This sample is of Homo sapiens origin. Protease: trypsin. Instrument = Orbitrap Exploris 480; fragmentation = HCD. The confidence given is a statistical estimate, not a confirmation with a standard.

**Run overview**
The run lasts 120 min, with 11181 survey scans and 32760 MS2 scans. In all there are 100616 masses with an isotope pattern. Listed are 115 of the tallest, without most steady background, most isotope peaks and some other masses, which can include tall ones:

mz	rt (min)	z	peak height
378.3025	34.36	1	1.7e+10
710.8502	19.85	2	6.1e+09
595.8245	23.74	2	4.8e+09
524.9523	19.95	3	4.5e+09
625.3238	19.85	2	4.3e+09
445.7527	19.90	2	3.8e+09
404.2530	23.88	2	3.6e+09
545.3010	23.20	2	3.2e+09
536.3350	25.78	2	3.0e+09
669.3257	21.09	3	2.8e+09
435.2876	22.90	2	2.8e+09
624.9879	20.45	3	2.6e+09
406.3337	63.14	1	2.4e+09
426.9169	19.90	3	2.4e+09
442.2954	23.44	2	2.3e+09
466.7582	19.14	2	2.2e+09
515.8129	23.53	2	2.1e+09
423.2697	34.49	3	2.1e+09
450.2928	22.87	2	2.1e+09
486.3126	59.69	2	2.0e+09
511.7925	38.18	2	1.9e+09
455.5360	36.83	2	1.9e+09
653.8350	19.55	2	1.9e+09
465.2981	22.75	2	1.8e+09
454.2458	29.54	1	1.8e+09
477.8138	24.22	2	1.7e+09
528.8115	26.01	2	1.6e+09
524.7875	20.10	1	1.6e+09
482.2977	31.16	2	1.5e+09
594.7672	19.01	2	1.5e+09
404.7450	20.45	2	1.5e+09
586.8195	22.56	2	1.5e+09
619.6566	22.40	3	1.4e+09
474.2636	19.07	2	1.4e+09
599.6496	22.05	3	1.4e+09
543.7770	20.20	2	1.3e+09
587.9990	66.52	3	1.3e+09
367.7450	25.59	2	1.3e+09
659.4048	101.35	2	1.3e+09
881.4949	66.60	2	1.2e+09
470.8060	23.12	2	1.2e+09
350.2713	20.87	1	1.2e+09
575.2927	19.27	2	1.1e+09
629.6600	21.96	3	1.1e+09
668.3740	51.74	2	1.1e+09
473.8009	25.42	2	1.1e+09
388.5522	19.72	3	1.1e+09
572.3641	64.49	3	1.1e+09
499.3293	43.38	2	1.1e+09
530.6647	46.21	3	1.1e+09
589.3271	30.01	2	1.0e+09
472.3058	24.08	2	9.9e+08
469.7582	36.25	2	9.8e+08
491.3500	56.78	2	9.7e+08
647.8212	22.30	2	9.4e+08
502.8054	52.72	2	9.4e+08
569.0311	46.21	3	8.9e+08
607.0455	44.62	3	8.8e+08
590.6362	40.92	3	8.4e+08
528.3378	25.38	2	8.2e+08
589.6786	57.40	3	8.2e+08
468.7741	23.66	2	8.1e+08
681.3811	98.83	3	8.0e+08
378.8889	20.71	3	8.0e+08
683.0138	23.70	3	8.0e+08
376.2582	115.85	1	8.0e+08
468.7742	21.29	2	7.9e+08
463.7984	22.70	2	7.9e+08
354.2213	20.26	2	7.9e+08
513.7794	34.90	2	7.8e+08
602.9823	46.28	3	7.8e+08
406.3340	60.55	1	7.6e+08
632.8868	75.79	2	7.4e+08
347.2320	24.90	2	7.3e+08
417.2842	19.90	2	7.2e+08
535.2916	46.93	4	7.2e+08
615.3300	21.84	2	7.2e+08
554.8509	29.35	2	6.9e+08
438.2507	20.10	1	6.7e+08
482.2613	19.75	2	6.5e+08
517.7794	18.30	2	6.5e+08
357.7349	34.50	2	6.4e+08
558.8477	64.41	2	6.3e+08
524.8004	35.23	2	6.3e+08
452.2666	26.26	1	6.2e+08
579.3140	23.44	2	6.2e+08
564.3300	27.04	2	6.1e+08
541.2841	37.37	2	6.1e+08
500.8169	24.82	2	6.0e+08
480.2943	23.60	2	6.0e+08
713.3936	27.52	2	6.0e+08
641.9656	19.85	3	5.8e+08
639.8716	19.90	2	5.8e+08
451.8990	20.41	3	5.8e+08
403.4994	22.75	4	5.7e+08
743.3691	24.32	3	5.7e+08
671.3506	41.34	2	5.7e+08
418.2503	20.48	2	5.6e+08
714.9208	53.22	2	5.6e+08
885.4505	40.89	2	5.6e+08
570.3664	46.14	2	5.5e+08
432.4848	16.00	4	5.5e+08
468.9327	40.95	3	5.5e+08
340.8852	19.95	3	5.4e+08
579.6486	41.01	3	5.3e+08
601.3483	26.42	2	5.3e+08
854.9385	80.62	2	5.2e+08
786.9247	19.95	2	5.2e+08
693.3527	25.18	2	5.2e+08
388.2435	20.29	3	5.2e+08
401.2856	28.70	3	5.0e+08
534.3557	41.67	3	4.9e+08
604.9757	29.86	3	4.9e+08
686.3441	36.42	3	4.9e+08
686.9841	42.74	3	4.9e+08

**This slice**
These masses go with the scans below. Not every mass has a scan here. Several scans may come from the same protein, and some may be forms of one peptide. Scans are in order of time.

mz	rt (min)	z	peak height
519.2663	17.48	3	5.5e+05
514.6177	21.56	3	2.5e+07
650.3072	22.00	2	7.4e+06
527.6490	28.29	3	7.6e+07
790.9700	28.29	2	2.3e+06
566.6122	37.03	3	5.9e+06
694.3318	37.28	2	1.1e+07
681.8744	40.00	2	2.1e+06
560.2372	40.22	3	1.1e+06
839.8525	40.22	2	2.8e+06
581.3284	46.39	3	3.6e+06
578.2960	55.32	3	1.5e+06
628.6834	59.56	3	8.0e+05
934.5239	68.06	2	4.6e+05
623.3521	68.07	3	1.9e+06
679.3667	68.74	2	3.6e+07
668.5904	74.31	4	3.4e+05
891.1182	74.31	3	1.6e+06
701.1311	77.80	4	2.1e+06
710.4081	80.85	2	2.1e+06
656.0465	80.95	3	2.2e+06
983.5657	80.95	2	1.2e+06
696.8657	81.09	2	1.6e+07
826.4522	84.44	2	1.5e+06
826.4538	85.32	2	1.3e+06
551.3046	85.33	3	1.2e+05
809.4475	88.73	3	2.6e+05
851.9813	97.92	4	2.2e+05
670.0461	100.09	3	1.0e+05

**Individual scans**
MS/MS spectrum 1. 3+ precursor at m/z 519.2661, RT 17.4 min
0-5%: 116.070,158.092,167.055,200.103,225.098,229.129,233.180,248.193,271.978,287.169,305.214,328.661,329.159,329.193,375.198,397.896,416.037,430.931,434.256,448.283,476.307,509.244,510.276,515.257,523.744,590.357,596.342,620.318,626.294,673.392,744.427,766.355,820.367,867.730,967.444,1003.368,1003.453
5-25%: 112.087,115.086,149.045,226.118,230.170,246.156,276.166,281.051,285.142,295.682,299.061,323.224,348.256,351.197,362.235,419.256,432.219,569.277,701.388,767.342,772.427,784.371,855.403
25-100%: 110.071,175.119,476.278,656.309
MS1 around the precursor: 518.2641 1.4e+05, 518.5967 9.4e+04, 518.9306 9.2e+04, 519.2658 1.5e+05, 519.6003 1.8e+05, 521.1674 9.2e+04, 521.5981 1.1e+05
Sequence: (tmtpro)-GGGPQAQSHGEAR (99%)
Peak annotations: 110.071 H immonium; 112.087 R-NH3 immonium; 158.092 y1-NH3; 175.119 y1; 200.103 int. QA; 225.098 int. SH; 226.118 int. PQ; 229.129 y2-NH3; 246.156 y2; 285.142 y5^2; 305.214 tag ion; 328.661 y6^2; 362.235 b1; 375.198 y3; 419.256 b2; 432.219 y4; 448.283 a3; 476.278 b3; 569.277 y5; 656.309 y6; 673.392 a5; 701.388 b5; 744.427 a6; 766.355 y7-H2O; 767.342 y7-NH3; 772.427 b6; 784.371 y7; 855.403 y8

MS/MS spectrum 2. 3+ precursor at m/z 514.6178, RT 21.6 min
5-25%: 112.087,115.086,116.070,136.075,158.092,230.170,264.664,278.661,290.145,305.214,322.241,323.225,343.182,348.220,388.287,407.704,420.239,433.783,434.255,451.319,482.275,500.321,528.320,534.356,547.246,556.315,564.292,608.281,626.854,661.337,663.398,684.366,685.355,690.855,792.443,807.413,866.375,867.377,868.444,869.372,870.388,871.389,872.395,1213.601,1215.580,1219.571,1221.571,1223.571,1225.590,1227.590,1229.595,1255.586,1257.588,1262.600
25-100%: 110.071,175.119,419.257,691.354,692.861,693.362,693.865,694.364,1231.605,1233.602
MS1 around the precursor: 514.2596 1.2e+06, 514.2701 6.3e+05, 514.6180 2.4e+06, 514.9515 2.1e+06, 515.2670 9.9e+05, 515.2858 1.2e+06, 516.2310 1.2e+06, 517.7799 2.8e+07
Sequence: (tmtpro)-EK(tmtpro)EQEDR (98%)
Peak annotations: 112.087 R-NH3 immonium; 158.092 y1-NH3; 175.119 y1; 290.145 y2; 305.214 tag ion; 433.783 b2^2; 434.255 b1; 547.246 y4; 626.854 b5^2; 684.366 b6^2

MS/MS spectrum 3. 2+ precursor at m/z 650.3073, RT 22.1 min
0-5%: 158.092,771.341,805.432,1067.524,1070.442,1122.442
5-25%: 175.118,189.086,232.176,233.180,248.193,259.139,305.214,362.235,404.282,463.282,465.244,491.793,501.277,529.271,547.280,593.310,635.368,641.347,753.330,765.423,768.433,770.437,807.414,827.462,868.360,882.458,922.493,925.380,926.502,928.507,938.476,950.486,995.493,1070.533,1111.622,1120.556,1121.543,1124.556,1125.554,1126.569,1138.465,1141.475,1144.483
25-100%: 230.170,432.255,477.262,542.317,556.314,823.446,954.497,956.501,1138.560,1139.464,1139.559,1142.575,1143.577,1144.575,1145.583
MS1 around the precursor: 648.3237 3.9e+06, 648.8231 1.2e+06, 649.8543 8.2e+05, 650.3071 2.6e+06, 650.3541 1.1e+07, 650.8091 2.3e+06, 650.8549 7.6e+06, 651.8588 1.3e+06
Sequence: (tmtpro)-C(cam)C(cam)QDGVTR (90%)
Peak annotations: 158.092 y1-NH3; 175.118 y1; 259.139 y2-NH3; 305.214 tag ion; 432.255 y4; 465.244 b1; 529.271 y5-H2O; 547.280 y5; 753.330 b3; 868.360 b4; 925.380 b5

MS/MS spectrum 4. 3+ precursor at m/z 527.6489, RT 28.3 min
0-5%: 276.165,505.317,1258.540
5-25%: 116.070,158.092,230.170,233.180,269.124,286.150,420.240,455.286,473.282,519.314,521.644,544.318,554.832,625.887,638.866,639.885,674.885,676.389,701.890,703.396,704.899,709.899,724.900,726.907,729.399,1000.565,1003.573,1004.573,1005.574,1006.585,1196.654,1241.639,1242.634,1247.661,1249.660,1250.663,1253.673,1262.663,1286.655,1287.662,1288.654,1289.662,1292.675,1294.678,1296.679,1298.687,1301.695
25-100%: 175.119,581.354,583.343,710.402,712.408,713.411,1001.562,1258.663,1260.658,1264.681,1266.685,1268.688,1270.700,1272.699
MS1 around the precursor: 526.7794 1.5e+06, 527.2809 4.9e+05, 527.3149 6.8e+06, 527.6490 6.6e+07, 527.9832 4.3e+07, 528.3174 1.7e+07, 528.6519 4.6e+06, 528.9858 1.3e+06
Sequence: (tmtpro)-DK(tmtpro)GQAGLQR (99%)
Peak annotations: 158.092 y1-NH3; 175.119 y1; 286.150 y2-NH3; 420.240 b1; 455.286 b3^2; 473.282 y4; 519.314 b4^2; 521.644 prec-H2O^3; 544.318 y5; 554.832 b5^2; 581.354 y8^2; 583.343 b6^2; 639.885 b7^2; 729.399 y7

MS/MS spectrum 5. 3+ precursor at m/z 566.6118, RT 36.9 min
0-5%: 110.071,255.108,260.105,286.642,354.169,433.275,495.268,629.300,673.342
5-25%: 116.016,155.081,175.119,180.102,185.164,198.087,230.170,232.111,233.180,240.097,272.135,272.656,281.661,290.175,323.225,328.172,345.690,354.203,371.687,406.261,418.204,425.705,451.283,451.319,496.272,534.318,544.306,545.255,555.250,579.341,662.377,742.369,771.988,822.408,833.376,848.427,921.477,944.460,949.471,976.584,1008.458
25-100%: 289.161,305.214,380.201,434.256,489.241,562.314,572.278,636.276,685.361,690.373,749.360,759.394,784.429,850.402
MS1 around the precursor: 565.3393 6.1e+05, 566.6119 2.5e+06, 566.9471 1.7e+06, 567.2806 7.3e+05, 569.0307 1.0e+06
Sequence: (tmtpro)-EQQC(cam)VIM(ox)AENR (99%)
Peak annotations: 175.119 y1; 232.111 int. C(cam)V-CO; 260.105 int. C(cam)V; 272.135 y2-NH3; 289.161 y2; 305.214 tag ion; 406.261 a1; 418.204 y3; 434.256 b1; 489.241 y4; 534.318 a2; 544.306 b2-H2O; 562.314 b2; 572.278 y5-CH4SO; 636.276 y5; 662.377 a3; 673.342 b3-NH3; 685.361 y6-CH4SO; 690.373 b3; 749.360 y6; 784.429 y7-CH4SO; 822.408 a4; 833.376 b4-NH3; 848.427 y7; 850.402 b4; 921.477 a5; 944.460 y8-CH4SO; 949.471 b5; 1008.458 y8

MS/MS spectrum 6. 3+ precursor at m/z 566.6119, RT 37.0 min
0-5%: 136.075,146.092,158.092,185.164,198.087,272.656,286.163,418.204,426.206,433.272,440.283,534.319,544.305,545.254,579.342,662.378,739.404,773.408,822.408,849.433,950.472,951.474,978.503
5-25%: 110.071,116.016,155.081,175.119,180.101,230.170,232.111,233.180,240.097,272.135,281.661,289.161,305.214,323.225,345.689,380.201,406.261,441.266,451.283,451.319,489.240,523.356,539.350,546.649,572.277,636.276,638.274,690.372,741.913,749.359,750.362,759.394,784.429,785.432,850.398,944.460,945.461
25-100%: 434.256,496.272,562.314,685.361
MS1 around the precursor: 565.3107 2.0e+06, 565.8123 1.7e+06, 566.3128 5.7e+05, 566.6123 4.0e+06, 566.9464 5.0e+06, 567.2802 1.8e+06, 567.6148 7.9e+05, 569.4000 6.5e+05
The same precursor as scan 5 and at about the same time. The peaks in common include that scan's b3, b4, y1, y2, y3, y4, y5 and y6.
Sequence: (tmtpro)-EQQC(cam)VIM(ox)AENR (99%)
Peak annotations: 158.092 y1-NH3; 175.119 y1; 272.135 y2-NH3; 289.161 y2; 305.214 tag ion; 406.261 a1; 418.204 y3; 434.256 b1; 489.240 y4; 534.319 a2; 544.305 b2-H2O; 562.314 b2; 572.277 y5-CH4SO; 636.276 y5; 662.378 a3; 685.361 y6-CH4SO; 690.372 b3; 749.359 y6; 784.429 y7-CH4SO; 822.408 a4; 850.398 b4; 944.460 y8-CH4SO

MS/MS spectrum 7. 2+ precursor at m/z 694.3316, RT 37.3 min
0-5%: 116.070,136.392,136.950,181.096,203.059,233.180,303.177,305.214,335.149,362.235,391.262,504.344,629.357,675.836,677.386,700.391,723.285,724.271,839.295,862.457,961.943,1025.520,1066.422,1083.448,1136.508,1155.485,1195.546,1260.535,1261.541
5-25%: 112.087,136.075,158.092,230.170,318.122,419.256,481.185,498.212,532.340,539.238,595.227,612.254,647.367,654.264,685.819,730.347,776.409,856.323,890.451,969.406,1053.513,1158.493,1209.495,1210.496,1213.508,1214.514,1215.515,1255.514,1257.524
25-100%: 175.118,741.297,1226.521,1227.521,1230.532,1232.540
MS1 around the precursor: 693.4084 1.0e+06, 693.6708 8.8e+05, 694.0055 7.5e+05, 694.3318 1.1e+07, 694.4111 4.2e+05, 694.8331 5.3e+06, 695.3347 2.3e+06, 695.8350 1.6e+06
Sequence: (tmtpro)-NLDENYC(cam)R (99%)
Peak annotations: 112.087 R-NH3 immonium; 136.075 Y immonium; 158.092 y1-NH3; 175.118 y1; 305.214 tag ion; 318.122 y2-NH3; 335.149 y2; 391.262 a1; 419.256 b1; 481.185 y3-NH3; 498.212 y3; 504.344 a2; 532.340 b2; 595.227 y4-NH3; 612.254 y4; 629.357 b3-H2O; 647.367 b3; 685.819 prec-NH3^2; 723.285 y5-H2O; 724.271 y5-NH3; 741.297 y5; 776.409 b4; 839.295 y6-NH3; 856.323 y6; 862.457 a5; 890.451 b5; 969.406 y7; 1025.520 a6; 1053.513 b6

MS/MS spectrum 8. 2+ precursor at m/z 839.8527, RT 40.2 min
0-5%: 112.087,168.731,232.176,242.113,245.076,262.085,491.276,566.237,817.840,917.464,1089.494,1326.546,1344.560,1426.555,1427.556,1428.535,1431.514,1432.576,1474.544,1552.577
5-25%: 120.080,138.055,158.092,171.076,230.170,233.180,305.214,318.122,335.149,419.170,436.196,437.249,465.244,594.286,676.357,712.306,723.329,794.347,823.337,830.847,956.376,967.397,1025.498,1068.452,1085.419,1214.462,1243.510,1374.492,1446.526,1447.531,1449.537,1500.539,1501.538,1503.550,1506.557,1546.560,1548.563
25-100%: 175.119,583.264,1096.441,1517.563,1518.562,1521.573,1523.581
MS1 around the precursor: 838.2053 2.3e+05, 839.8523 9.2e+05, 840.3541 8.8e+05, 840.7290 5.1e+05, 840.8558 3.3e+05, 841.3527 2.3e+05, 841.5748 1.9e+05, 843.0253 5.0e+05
Sequence: (tmtpro)-C(cam)EEDEEFTC(cam)R (99%)
Peak annotations: 112.087 R-NH3 immonium; 120.080 F immonium; 158.092 y1-NH3; 175.119 y1; 305.214 tag ion; 318.122 y2-NH3; 335.149 y2; 419.170 y3-NH3; 436.196 y3; 437.249 a1; 465.244 b1; 566.237 y4-NH3; 583.264 y4; 594.286 b2; 712.306 y5; 723.329 b3; 823.337 y6-H2O; 830.847 prec-H2O^2; 956.376 y7; 967.397 b5; 1068.452 a6; 1085.419 y8; 1096.441 b6; 1214.462 y9; 1243.510 b7; 1326.546 b8-H2O; 1344.560 b8

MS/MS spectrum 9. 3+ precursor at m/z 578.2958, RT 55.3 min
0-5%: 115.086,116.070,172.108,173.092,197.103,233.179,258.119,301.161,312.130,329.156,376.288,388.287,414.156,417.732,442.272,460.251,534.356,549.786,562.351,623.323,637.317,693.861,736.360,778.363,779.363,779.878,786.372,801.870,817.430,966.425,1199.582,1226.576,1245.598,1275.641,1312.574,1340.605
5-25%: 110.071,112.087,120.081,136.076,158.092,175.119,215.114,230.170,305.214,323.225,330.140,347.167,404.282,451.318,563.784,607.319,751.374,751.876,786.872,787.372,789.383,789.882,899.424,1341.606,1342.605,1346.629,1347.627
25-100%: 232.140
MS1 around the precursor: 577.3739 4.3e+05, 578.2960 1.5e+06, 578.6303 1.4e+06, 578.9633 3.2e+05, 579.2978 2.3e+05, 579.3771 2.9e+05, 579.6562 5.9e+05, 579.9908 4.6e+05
Sequence: (tmtpro)-VC(cam)NRYEFLN(deam)GR (99%)
Peak annotations: 112.087 R-NH3 immonium; 120.081 F immonium; 136.076 Y immonium; 158.092 y1-NH3; 175.119 y1; 215.114 y2-NH3; 232.140 y2; 305.214 tag ion; 329.156 y3-H2O; 330.140 y3-NH3; 347.167 y3; 376.288 a1; 404.282 b1; 417.732 b4^2; 460.251 y4; 563.784 b6^2; 607.319 y5; 637.317 b7^2; 693.861 b8^2; 736.360 y6; 751.374 b9^2; 751.876 b9^2 isotope; 779.878 b10^2; 817.430 b4-NH3; 899.424 y7; 1312.574 y10-NH3

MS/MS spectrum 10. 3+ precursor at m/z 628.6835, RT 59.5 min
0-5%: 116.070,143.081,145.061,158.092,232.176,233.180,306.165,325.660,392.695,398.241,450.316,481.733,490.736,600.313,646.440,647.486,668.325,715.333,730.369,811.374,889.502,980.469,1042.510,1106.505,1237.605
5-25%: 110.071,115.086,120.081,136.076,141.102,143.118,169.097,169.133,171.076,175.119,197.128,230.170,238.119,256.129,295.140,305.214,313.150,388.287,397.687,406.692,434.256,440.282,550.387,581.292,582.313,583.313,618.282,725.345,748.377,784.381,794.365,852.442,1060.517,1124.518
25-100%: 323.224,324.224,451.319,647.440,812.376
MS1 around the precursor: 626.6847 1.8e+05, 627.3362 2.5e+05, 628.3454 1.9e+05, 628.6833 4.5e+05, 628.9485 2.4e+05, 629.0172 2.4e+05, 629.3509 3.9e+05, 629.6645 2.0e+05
Sequence: (tmtpro)-EM(ox)SGSPASGIPVK(tmtpro) (99%)
Peak annotations: 141.102 int. PA-CO; 145.061 int. SG; 169.097 int. PA; 169.133 int. PV-CO; 197.128 int. PV; 238.119 int. SPA-H2O; 256.129 int. SPA; 305.214 tag ion; 313.150 int. GSPA; 324.224 y3^2; 434.256 b1; 451.319 y1; 550.387 y2; 581.292 b2; 647.440 y3; 668.325 b3; 725.345 b4; 748.377 b5-CH4SO; 784.381 a5; 794.365 b5-H2O; 812.376 b5; 980.469 b7; 1060.517 b9-CH4SO; 1106.505 b9-H2O; 1124.518 b9; 1237.605 b10

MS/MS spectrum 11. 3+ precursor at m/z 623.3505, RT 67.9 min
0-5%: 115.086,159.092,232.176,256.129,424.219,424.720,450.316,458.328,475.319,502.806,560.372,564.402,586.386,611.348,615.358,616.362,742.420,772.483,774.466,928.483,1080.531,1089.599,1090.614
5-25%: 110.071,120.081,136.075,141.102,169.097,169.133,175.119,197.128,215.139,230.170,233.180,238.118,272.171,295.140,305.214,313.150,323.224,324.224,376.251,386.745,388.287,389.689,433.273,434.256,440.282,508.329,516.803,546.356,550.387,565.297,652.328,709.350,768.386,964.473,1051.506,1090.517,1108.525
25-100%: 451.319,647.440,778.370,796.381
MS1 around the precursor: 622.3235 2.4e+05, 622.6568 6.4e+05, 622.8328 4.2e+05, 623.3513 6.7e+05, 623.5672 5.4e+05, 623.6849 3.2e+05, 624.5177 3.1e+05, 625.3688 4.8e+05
Compared with scan 10, the neutral mass is about 16.00 Da lighter. Shared peaks include scan 10's b1, y1, y2, y3 and y3^2. Shifted by that mass: scan 10's b2 to 565.297, b3 to 652.328, b4 to 709.350, b5 to 796.381, b7 to 964.473.
Sequence: (tmtpro)-EMSGSPASGIPVK(tmtpro) (99%)
Peak annotations: 141.102 int. PA-CO; 169.097 int. PA; 169.133 int. PV-CO; 197.128 int. PV; 238.118 int. SPA-H2O; 256.129 int. SPA; 305.214 tag ion; 313.150 int. GSPA; 324.224 y3^2; 434.256 b1; 451.319 y1; 550.387 y2; 565.297 b2; 647.440 y3; 652.328 b3; 709.350 b4; 768.386 a5; 778.370 b5-H2O; 796.381 b5; 964.473 b7; 1051.506 b8; 1080.531 a9; 1090.517 b9-H2O; 1108.525 b9

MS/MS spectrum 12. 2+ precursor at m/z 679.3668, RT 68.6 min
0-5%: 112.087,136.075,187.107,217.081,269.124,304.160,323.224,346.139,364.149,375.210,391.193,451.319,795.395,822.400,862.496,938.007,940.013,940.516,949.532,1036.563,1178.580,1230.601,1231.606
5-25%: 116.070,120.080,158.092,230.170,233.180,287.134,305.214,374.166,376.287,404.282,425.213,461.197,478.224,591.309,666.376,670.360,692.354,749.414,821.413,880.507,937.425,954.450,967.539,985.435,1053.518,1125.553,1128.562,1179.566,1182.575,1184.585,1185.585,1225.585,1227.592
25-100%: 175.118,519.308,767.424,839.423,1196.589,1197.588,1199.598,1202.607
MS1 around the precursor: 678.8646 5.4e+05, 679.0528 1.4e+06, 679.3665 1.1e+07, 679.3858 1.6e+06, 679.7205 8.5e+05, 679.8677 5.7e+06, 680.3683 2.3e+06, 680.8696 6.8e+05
Sequence: (tmtpro)-VDFTLSSER (99%)
Peak annotations: 112.087 R-NH3 immonium; 120.080 F immonium; 158.092 y1-NH3; 175.118 y1; 217.081 int. SE; 287.134 y2-NH3; 304.160 y2; 305.214 tag ion; 346.139 int. DFT-H2O; 364.149 int. DFT; 374.166 y3-NH3; 376.287 a1; 391.193 y3; 404.282 b1; 461.197 y4-NH3; 478.224 y4; 519.308 b2; 591.309 y5; 666.376 b3; 670.360 prec-H2O^2; 692.354 y6; 749.414 b4-H2O; 767.424 b4; 821.413 y7-H2O; 822.400 y7-NH3; 839.423 y7; 862.496 b5-H2O; 880.507 b5; 937.425 y8-NH3; 949.532 b6-H2O; 954.450 y8; 967.539 b6; 1036.563 b7-H2O

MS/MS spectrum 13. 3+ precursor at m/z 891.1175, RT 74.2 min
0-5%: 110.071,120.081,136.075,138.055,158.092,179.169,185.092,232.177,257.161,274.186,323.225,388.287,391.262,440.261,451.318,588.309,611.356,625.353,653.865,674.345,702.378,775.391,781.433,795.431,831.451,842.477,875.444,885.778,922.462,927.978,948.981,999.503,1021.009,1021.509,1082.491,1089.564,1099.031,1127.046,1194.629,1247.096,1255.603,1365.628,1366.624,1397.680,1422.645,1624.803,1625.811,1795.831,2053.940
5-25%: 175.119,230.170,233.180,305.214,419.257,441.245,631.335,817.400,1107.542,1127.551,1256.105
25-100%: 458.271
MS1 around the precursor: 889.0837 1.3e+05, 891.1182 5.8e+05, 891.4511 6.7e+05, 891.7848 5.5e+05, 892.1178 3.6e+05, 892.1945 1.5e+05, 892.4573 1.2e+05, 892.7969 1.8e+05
Sequence: (tmtpro)-NPDADK(tmtpro)GPWC(cam)FTTDPSVR (99%)
Peak annotations: 120.081 F immonium; 158.092 y1-NH3; 175.119 y1; 185.092 int. PS; 257.161 y2-NH3; 274.186 y2; 305.214 tag ion; 391.262 a1; 419.257 b1; 440.261 y4-H2O; 441.245 y4-NH3; 458.271 y4; 625.353 b6^2; 631.335 b3; 653.865 b7^2; 674.345 y6; 702.378 b4; 775.391 y7; 795.431 b9^2; 817.400 b5; 831.451 int. PDADK(tmtpro); 875.444 b10^2; 922.462 y8; 927.978 y13^2; 948.981 b11^2; 999.503 b12^2; 1021.009 y15^2; 1021.509 y15^2 isotope; 1082.491 y9; 1099.031 b14-NH3^2; 1107.542 b14^2; 1127.046 y17^2; 1127.551 y17^2 isotope; 1365.628 y11; 1366.624 y11 isotope; 1422.645 y12

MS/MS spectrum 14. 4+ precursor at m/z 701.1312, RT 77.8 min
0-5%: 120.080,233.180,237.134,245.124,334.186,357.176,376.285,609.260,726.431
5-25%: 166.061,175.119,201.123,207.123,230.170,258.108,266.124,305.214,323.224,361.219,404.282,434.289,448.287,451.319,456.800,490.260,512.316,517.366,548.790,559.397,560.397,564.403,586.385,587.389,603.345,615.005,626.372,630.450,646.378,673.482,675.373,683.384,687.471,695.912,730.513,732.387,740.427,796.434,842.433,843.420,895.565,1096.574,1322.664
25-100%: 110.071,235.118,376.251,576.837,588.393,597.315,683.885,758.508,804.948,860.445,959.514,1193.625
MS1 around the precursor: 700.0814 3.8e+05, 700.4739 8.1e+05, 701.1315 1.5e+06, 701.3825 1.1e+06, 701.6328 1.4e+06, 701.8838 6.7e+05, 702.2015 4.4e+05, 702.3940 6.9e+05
Sequence: (tmtpro)-VILGAHQEVN(deam)LEPHVQEIEVSR (98%)
Peak annotations: 110.071 H immonium; 175.119 y1; 207.123 int. PH-CO; 235.118 int. PH; 237.134 int. HV; 245.124 y2-NH3; 258.108 int. QE; 266.124 int. HQ; 305.214 tag ion; 334.186 int. PHV; 357.176 int. QEV; 361.219 y3; 376.285 a1; 404.282 b1; 448.287 b6^2; 490.260 y4; 512.316 b7^2; 517.366 b2; 548.790 y9^2; 576.837 b8^2; 597.315 y10^2; 603.345 y5; 615.005 b14^3; 626.372 b9^2; 630.450 b3; 675.373 b10-NH3^2; 683.885 b10^2; 687.471 b4; 730.513 a5; 732.387 y6; 740.427 b11^2; 758.508 b5; 796.434 b12-NH3^2; 804.948 b12^2; 842.433 y7-H2O; 843.420 y7-NH3; 860.445 y7; 895.565 b6; 959.514 y8; 1096.574 y9; 1193.625 y10; 1322.664 y11

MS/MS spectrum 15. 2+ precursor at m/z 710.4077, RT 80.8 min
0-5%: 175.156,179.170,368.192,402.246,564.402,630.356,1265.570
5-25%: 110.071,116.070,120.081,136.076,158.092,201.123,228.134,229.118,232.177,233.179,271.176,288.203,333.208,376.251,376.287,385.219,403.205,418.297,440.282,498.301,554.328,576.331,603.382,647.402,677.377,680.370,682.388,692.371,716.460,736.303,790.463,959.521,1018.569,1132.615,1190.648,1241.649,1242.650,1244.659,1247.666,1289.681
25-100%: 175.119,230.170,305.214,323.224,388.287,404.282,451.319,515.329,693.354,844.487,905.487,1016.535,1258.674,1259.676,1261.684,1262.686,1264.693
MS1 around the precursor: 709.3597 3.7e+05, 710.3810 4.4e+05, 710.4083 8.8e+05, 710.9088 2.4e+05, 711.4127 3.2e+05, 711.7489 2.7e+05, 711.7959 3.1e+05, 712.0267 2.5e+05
Sequence: (tmtpro)-VGDTLN(deam)LNLR (99%)
Peak annotations: 158.092 y1-NH3; 175.119 y1; 271.176 y2-NH3; 288.203 y2; 305.214 tag ion; 376.287 a1; 385.219 y3-NH3; 402.246 y3; 404.282 b1; 498.301 y4-NH3; 515.329 y4; 576.331 b3; 630.356 y5; 677.377 b4; 790.463 b5; 844.487 y7; 905.487 b6; 959.521 y8; 1016.535 y9; 1018.569 b7; 1132.615 b8

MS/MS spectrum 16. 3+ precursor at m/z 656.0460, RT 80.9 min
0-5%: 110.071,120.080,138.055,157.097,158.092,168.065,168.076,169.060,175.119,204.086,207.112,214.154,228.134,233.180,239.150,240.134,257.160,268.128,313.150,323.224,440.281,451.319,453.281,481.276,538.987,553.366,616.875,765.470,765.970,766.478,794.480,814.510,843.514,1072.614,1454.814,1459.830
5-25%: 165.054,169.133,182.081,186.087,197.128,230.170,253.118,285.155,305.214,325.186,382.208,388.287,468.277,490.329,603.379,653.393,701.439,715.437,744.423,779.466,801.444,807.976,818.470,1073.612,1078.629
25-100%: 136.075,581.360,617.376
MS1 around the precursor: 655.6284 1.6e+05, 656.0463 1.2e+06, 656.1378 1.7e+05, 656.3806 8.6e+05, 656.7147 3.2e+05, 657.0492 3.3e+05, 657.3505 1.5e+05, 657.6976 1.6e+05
Sequence: (tmtpro)-YIYGK(tmtpro)PVQGVAY (99%)
Peak annotations: 136.075 Y immonium; 157.097 int. GV; 158.092 int. QG-CO; 169.133 int. PV-CO; 182.081 y1; 186.087 int. QG; 197.128 int. PV; 228.134 int. VQ; 253.118 y2; 285.155 int. VQG; 305.214 tag ion; 325.186 int. PVQ; 382.208 int. PVQG; 440.281 a1; 468.277 b1; 481.276 int. PVQGV; 490.329 int. GK(tmtpro); 553.366 a2; 581.360 b2; 617.376 b5^2; 653.393 int. YGK(tmtpro); 715.437 b7^2; 744.423 b3; 766.478 int. IYGK(tmtpro); 779.466 b8^2; 801.444 b4; 807.976 b9^2

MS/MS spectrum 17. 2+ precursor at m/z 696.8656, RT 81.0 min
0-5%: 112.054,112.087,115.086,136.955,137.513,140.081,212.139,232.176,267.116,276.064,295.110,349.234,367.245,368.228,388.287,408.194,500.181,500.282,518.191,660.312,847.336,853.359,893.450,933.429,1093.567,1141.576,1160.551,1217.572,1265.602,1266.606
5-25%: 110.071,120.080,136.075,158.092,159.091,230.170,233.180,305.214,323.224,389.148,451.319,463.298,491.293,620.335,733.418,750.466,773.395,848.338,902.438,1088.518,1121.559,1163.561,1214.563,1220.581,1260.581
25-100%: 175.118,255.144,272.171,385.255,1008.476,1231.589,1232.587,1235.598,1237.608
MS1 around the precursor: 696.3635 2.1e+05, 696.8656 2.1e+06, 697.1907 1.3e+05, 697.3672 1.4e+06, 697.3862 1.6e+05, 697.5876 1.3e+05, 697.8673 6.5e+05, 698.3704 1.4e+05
Sequence: (tmtpro)-WELC(cam)DIPR (99%)
Peak annotations: 112.087 R-NH3 immonium; 158.092 y1-NH3; 159.091 W immonium; 175.118 y1; 255.144 y2-NH3; 272.171 y2; 276.064 int. C(cam)D; 305.214 tag ion; 367.245 y3-H2O; 368.228 y3-NH3; 385.255 y3; 389.148 int. LC(cam)D; 463.298 a1; 491.293 b1; 500.282 y4; 518.191 int. ELC(cam)D; 620.335 b2; 660.312 y5; 733.418 b3; 773.395 y6; 893.450 b4; 902.438 y7; 1008.476 b5; 1093.567 a6; 1121.559 b6

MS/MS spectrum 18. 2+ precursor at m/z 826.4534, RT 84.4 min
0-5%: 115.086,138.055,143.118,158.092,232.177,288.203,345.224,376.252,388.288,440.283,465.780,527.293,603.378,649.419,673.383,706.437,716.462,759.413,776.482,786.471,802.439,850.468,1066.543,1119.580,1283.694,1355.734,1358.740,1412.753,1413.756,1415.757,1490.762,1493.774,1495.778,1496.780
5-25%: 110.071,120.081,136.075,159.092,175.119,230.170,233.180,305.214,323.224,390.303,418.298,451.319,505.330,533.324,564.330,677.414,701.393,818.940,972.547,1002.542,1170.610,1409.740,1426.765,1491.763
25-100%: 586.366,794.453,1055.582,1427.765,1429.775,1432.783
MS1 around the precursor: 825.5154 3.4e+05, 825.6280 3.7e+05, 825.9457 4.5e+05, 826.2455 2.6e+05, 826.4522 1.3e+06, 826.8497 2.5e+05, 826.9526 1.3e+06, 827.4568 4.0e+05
Sequence: (tmtpro)-LN(deam)M(ox)GITDLQGLR (99%)
Peak annotations: 158.092 y1-NH3; 175.119 y1; 288.203 y2; 305.214 tag ion; 345.224 y3; 390.303 a1; 418.298 b1; 505.330 a2; 533.324 b2; 586.366 y5; 673.383 b4-CH4SO; 701.393 y6; 786.471 b5-CH4SO; 794.453 prec-CH4SO^2; 802.439 y7; 850.468 b5; 972.547 y9; 1002.542 b7-CH4SO; 1055.582 y10-CH4SO; 1066.543 b7; 1119.580 y10; 1170.610 y11-CH4SO

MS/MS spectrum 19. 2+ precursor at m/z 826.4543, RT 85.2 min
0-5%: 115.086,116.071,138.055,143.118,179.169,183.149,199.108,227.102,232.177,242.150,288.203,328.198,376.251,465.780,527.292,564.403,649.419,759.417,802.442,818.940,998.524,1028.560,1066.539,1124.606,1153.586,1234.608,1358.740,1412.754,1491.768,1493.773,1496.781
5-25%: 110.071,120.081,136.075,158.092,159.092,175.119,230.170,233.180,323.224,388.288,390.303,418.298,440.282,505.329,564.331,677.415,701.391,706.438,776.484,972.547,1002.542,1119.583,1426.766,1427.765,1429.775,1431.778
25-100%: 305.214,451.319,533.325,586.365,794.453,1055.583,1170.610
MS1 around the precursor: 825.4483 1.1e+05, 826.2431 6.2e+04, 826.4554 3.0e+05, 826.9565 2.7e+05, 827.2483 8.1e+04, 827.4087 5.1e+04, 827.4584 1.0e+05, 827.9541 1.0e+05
The same precursor as scan 18. Recurring here: that scan's b7, y1, y2, y5, y6, y7, y9 and y10.
Sequence: (tmtpro)-LN(deam)M(ox)GITDLQGLR (99%)
Peak annotations: 158.092 y1-NH3; 175.119 y1; 288.203 y2; 305.214 tag ion; 328.198 y3-NH3; 390.303 a1; 418.298 b1; 505.329 a2; 533.325 b2; 586.365 y5; 701.391 y6; 794.453 prec-CH4SO^2; 802.442 y7; 972.547 y9; 1002.542 b7-CH4SO; 1055.583 y10-CH4SO; 1066.539 b7; 1119.583 y10; 1170.610 y11-CH4SO; 1234.608 y11

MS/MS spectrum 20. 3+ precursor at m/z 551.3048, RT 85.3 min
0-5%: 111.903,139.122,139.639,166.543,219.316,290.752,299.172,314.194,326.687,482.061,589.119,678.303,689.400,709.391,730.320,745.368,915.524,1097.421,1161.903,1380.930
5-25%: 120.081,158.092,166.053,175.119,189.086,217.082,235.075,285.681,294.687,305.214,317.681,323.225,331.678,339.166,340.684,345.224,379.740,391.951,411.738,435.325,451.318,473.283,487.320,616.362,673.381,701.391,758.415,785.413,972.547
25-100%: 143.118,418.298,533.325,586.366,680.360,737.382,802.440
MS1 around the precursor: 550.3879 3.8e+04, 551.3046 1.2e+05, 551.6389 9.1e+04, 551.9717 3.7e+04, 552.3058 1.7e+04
Same neutral mass as scan 18, at another charge. Recurring here: scan 18's b1, b2, y1, y3, y5, y6, y7 and y9.
Sequence: (tmtpro)-LN(deam)M(ox)GITDLQGLR (99%)
Peak annotations: 158.092 y1-NH3; 175.119 y1; 189.086 int. TD-CO; 217.082 int. TD; 299.172 int. LQG; 305.214 tag ion; 345.224 y3; 418.298 b1; 473.283 y4; 533.325 b2; 586.366 y5; 616.362 b3-CH4SO; 673.381 b4-CH4SO; 680.360 b3; 701.391 y6; 709.391 a4; 737.382 b4; 785.413 y7-NH3; 802.440 y7; 915.524 y8; 972.547 y9

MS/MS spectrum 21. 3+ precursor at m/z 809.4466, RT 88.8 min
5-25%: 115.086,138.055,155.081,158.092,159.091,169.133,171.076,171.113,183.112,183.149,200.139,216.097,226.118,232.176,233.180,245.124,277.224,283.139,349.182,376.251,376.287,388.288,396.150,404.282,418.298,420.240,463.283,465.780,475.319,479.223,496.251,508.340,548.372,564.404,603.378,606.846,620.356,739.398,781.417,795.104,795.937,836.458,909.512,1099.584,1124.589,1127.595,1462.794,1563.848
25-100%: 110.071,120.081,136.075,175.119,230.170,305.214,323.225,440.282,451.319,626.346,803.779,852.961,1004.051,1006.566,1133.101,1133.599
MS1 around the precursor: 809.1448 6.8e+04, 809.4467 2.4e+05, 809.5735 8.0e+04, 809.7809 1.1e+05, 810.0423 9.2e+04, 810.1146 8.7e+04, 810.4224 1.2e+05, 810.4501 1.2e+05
Sequence: (tmtpro)-DSLSRTTNIQGINLLFSSR (99%)
Peak annotations: 120.081 F immonium; 158.092 y1-NH3; 175.119 y1; 245.124 y2-NH3; 305.214 tag ion; 349.182 y3; 420.240 b1; 479.223 y4-NH3; 496.251 y4; 620.356 b3; 739.398 b11^2; 795.937 b12^2; 803.779 prec-NH3^3; 836.458 y7; 852.961 b13^2; 909.512 b14^2; 1004.051 y18^2; 1006.566 y9; 1462.794 y13; 1563.848 y14

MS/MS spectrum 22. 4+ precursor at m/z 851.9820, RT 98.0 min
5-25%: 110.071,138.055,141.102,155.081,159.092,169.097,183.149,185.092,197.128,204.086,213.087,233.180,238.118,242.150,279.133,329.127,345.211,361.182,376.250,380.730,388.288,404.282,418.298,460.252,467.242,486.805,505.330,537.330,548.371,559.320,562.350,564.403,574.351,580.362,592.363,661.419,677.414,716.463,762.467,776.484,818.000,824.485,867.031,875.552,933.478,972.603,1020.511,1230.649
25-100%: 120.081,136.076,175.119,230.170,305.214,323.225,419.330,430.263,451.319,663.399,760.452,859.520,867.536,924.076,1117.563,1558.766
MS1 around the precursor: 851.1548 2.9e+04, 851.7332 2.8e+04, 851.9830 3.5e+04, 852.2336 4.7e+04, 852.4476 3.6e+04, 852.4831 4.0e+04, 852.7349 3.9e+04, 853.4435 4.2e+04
Sequence: not identified

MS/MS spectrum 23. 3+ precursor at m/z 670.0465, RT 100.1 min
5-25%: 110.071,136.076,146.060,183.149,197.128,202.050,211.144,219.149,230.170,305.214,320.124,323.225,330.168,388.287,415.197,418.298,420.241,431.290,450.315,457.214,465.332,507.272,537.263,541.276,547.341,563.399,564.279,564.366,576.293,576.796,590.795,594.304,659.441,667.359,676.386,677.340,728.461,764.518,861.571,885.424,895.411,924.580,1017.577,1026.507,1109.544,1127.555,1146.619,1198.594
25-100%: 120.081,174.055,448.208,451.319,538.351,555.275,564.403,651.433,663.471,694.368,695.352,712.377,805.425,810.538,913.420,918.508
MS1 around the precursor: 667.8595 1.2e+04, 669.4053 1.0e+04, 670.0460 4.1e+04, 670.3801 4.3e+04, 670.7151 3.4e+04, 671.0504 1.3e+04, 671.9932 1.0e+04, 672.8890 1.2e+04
Sequence: (tmtpro)-DSSTW(diox)LTAFVLK(tmtpro) (90%)
Peak annotations: 120.081 F immonium; 305.214 tag ion; 320.124 int. TW(diox); 420.241 b1; 451.319 y1; 507.272 b2; 564.403 y2; 576.293 b3-H2O; 594.304 b3; 663.471 y3; 667.359 a4; 677.340 b4-H2O; 695.352 b4; 810.538 y4; 885.424 a5; 895.411 b5-H2O; 913.420 b5; 1026.507 b6; 1109.544 b7-H2O; 1127.555 b7; 1198.594 b8

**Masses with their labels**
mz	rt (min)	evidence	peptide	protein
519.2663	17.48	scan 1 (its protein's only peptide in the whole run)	(tmtpro)-GGGPQAQSHGEAR	MEPCE (rests on one peptide)
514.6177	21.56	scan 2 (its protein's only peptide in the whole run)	(tmtpro)-EK(tmtpro)EQEDR	CTTN (rests on one peptide)
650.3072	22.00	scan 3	(tmtpro)-C(cam)C(cam)QDGVTR	C4A (or a close relative)
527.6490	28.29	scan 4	(tmtpro)-DK(tmtpro)GQAGLQR	C4A (or a close relative)
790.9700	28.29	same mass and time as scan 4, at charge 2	(tmtpro)-DK(tmtpro)GQAGLQR	C4A (or a close relative)
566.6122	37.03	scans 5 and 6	(tmtpro)-EQQC(cam)VIM(ox)AENR	PLG (or a close relative)
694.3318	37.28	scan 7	(tmtpro)-NLDENYC(cam)R	PLG
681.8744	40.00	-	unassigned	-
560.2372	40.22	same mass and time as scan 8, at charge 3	(tmtpro)-C(cam)EEDEEFTC(cam)R	PLG
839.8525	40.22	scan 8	(tmtpro)-C(cam)EEDEEFTC(cam)R	PLG
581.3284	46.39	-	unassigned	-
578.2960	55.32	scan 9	(tmtpro)-VC(cam)NRYEFLN(deam)GR	PLG
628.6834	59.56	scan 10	(tmtpro)-EM(ox)SGSPASGIPVK(tmtpro)	C4A (or a close relative)
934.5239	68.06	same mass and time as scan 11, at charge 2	(tmtpro)-EMSGSPASGIPVK(tmtpro)	C4A (or a close relative)
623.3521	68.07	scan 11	(tmtpro)-EMSGSPASGIPVK(tmtpro)	C4A (or a close relative)
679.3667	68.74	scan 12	(tmtpro)-VDFTLSSER	C4A (or a close relative)
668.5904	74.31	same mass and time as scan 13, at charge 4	(tmtpro)-NPDADK(tmtpro)GPWC(cam)FTTDPSVR	PLG
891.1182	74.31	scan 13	(tmtpro)-NPDADK(tmtpro)GPWC(cam)FTTDPSVR	PLG
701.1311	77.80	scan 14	(tmtpro)-VILGAHQEVN(deam)LEPHVQEIEVSR	PLG
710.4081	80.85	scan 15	(tmtpro)-VGDTLN(deam)LNLR	C4A (or a close relative)
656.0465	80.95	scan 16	(tmtpro)-YIYGK(tmtpro)PVQGVAY	C4A (or a close relative)
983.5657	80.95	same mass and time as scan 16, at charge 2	(tmtpro)-YIYGK(tmtpro)PVQGVAY	C4A (or a close relative)
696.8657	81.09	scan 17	(tmtpro)-WELC(cam)DIPR	PLG
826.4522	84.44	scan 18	(tmtpro)-LN(deam)M(ox)GITDLQGLR	C4A (or a close relative)
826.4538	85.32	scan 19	(tmtpro)-LN(deam)M(ox)GITDLQGLR	C4A (or a close relative)
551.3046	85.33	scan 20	(tmtpro)-LN(deam)M(ox)GITDLQGLR	C4A (or a close relative)
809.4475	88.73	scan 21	(tmtpro)-DSLSRTTNIQGINLLFSSR	C4A (or a close relative)
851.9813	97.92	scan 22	unassigned	-
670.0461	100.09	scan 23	(tmtpro)-DSSTW(diox)LTAFVLK(tmtpro)	C4A

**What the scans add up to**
- Scans 3, 4, 10, 11, 12, 15, 16, 18, 19, 20, 21 and 23: 9 peptides of Complement C4-A (C4A, P0C0L4). These scans cover residues 72-80, 119-137, 270-281, 326-337, 392-404, 485-494, 702-709, 748-756 and 1073-1084 of its 1744 residues. 8 of the peptides could also come from a close relative.
- Scans 5, 6, 7, 8, 9, 13, 14 and 17: 7 peptides of Plasminogen (PLG, P00747). These scans cover residues 53-62, 70-80, 254-261, 318-325, 428-445, 635-656 and 728-738 of its 810 residues. 1 of the peptides could also come from a close relative.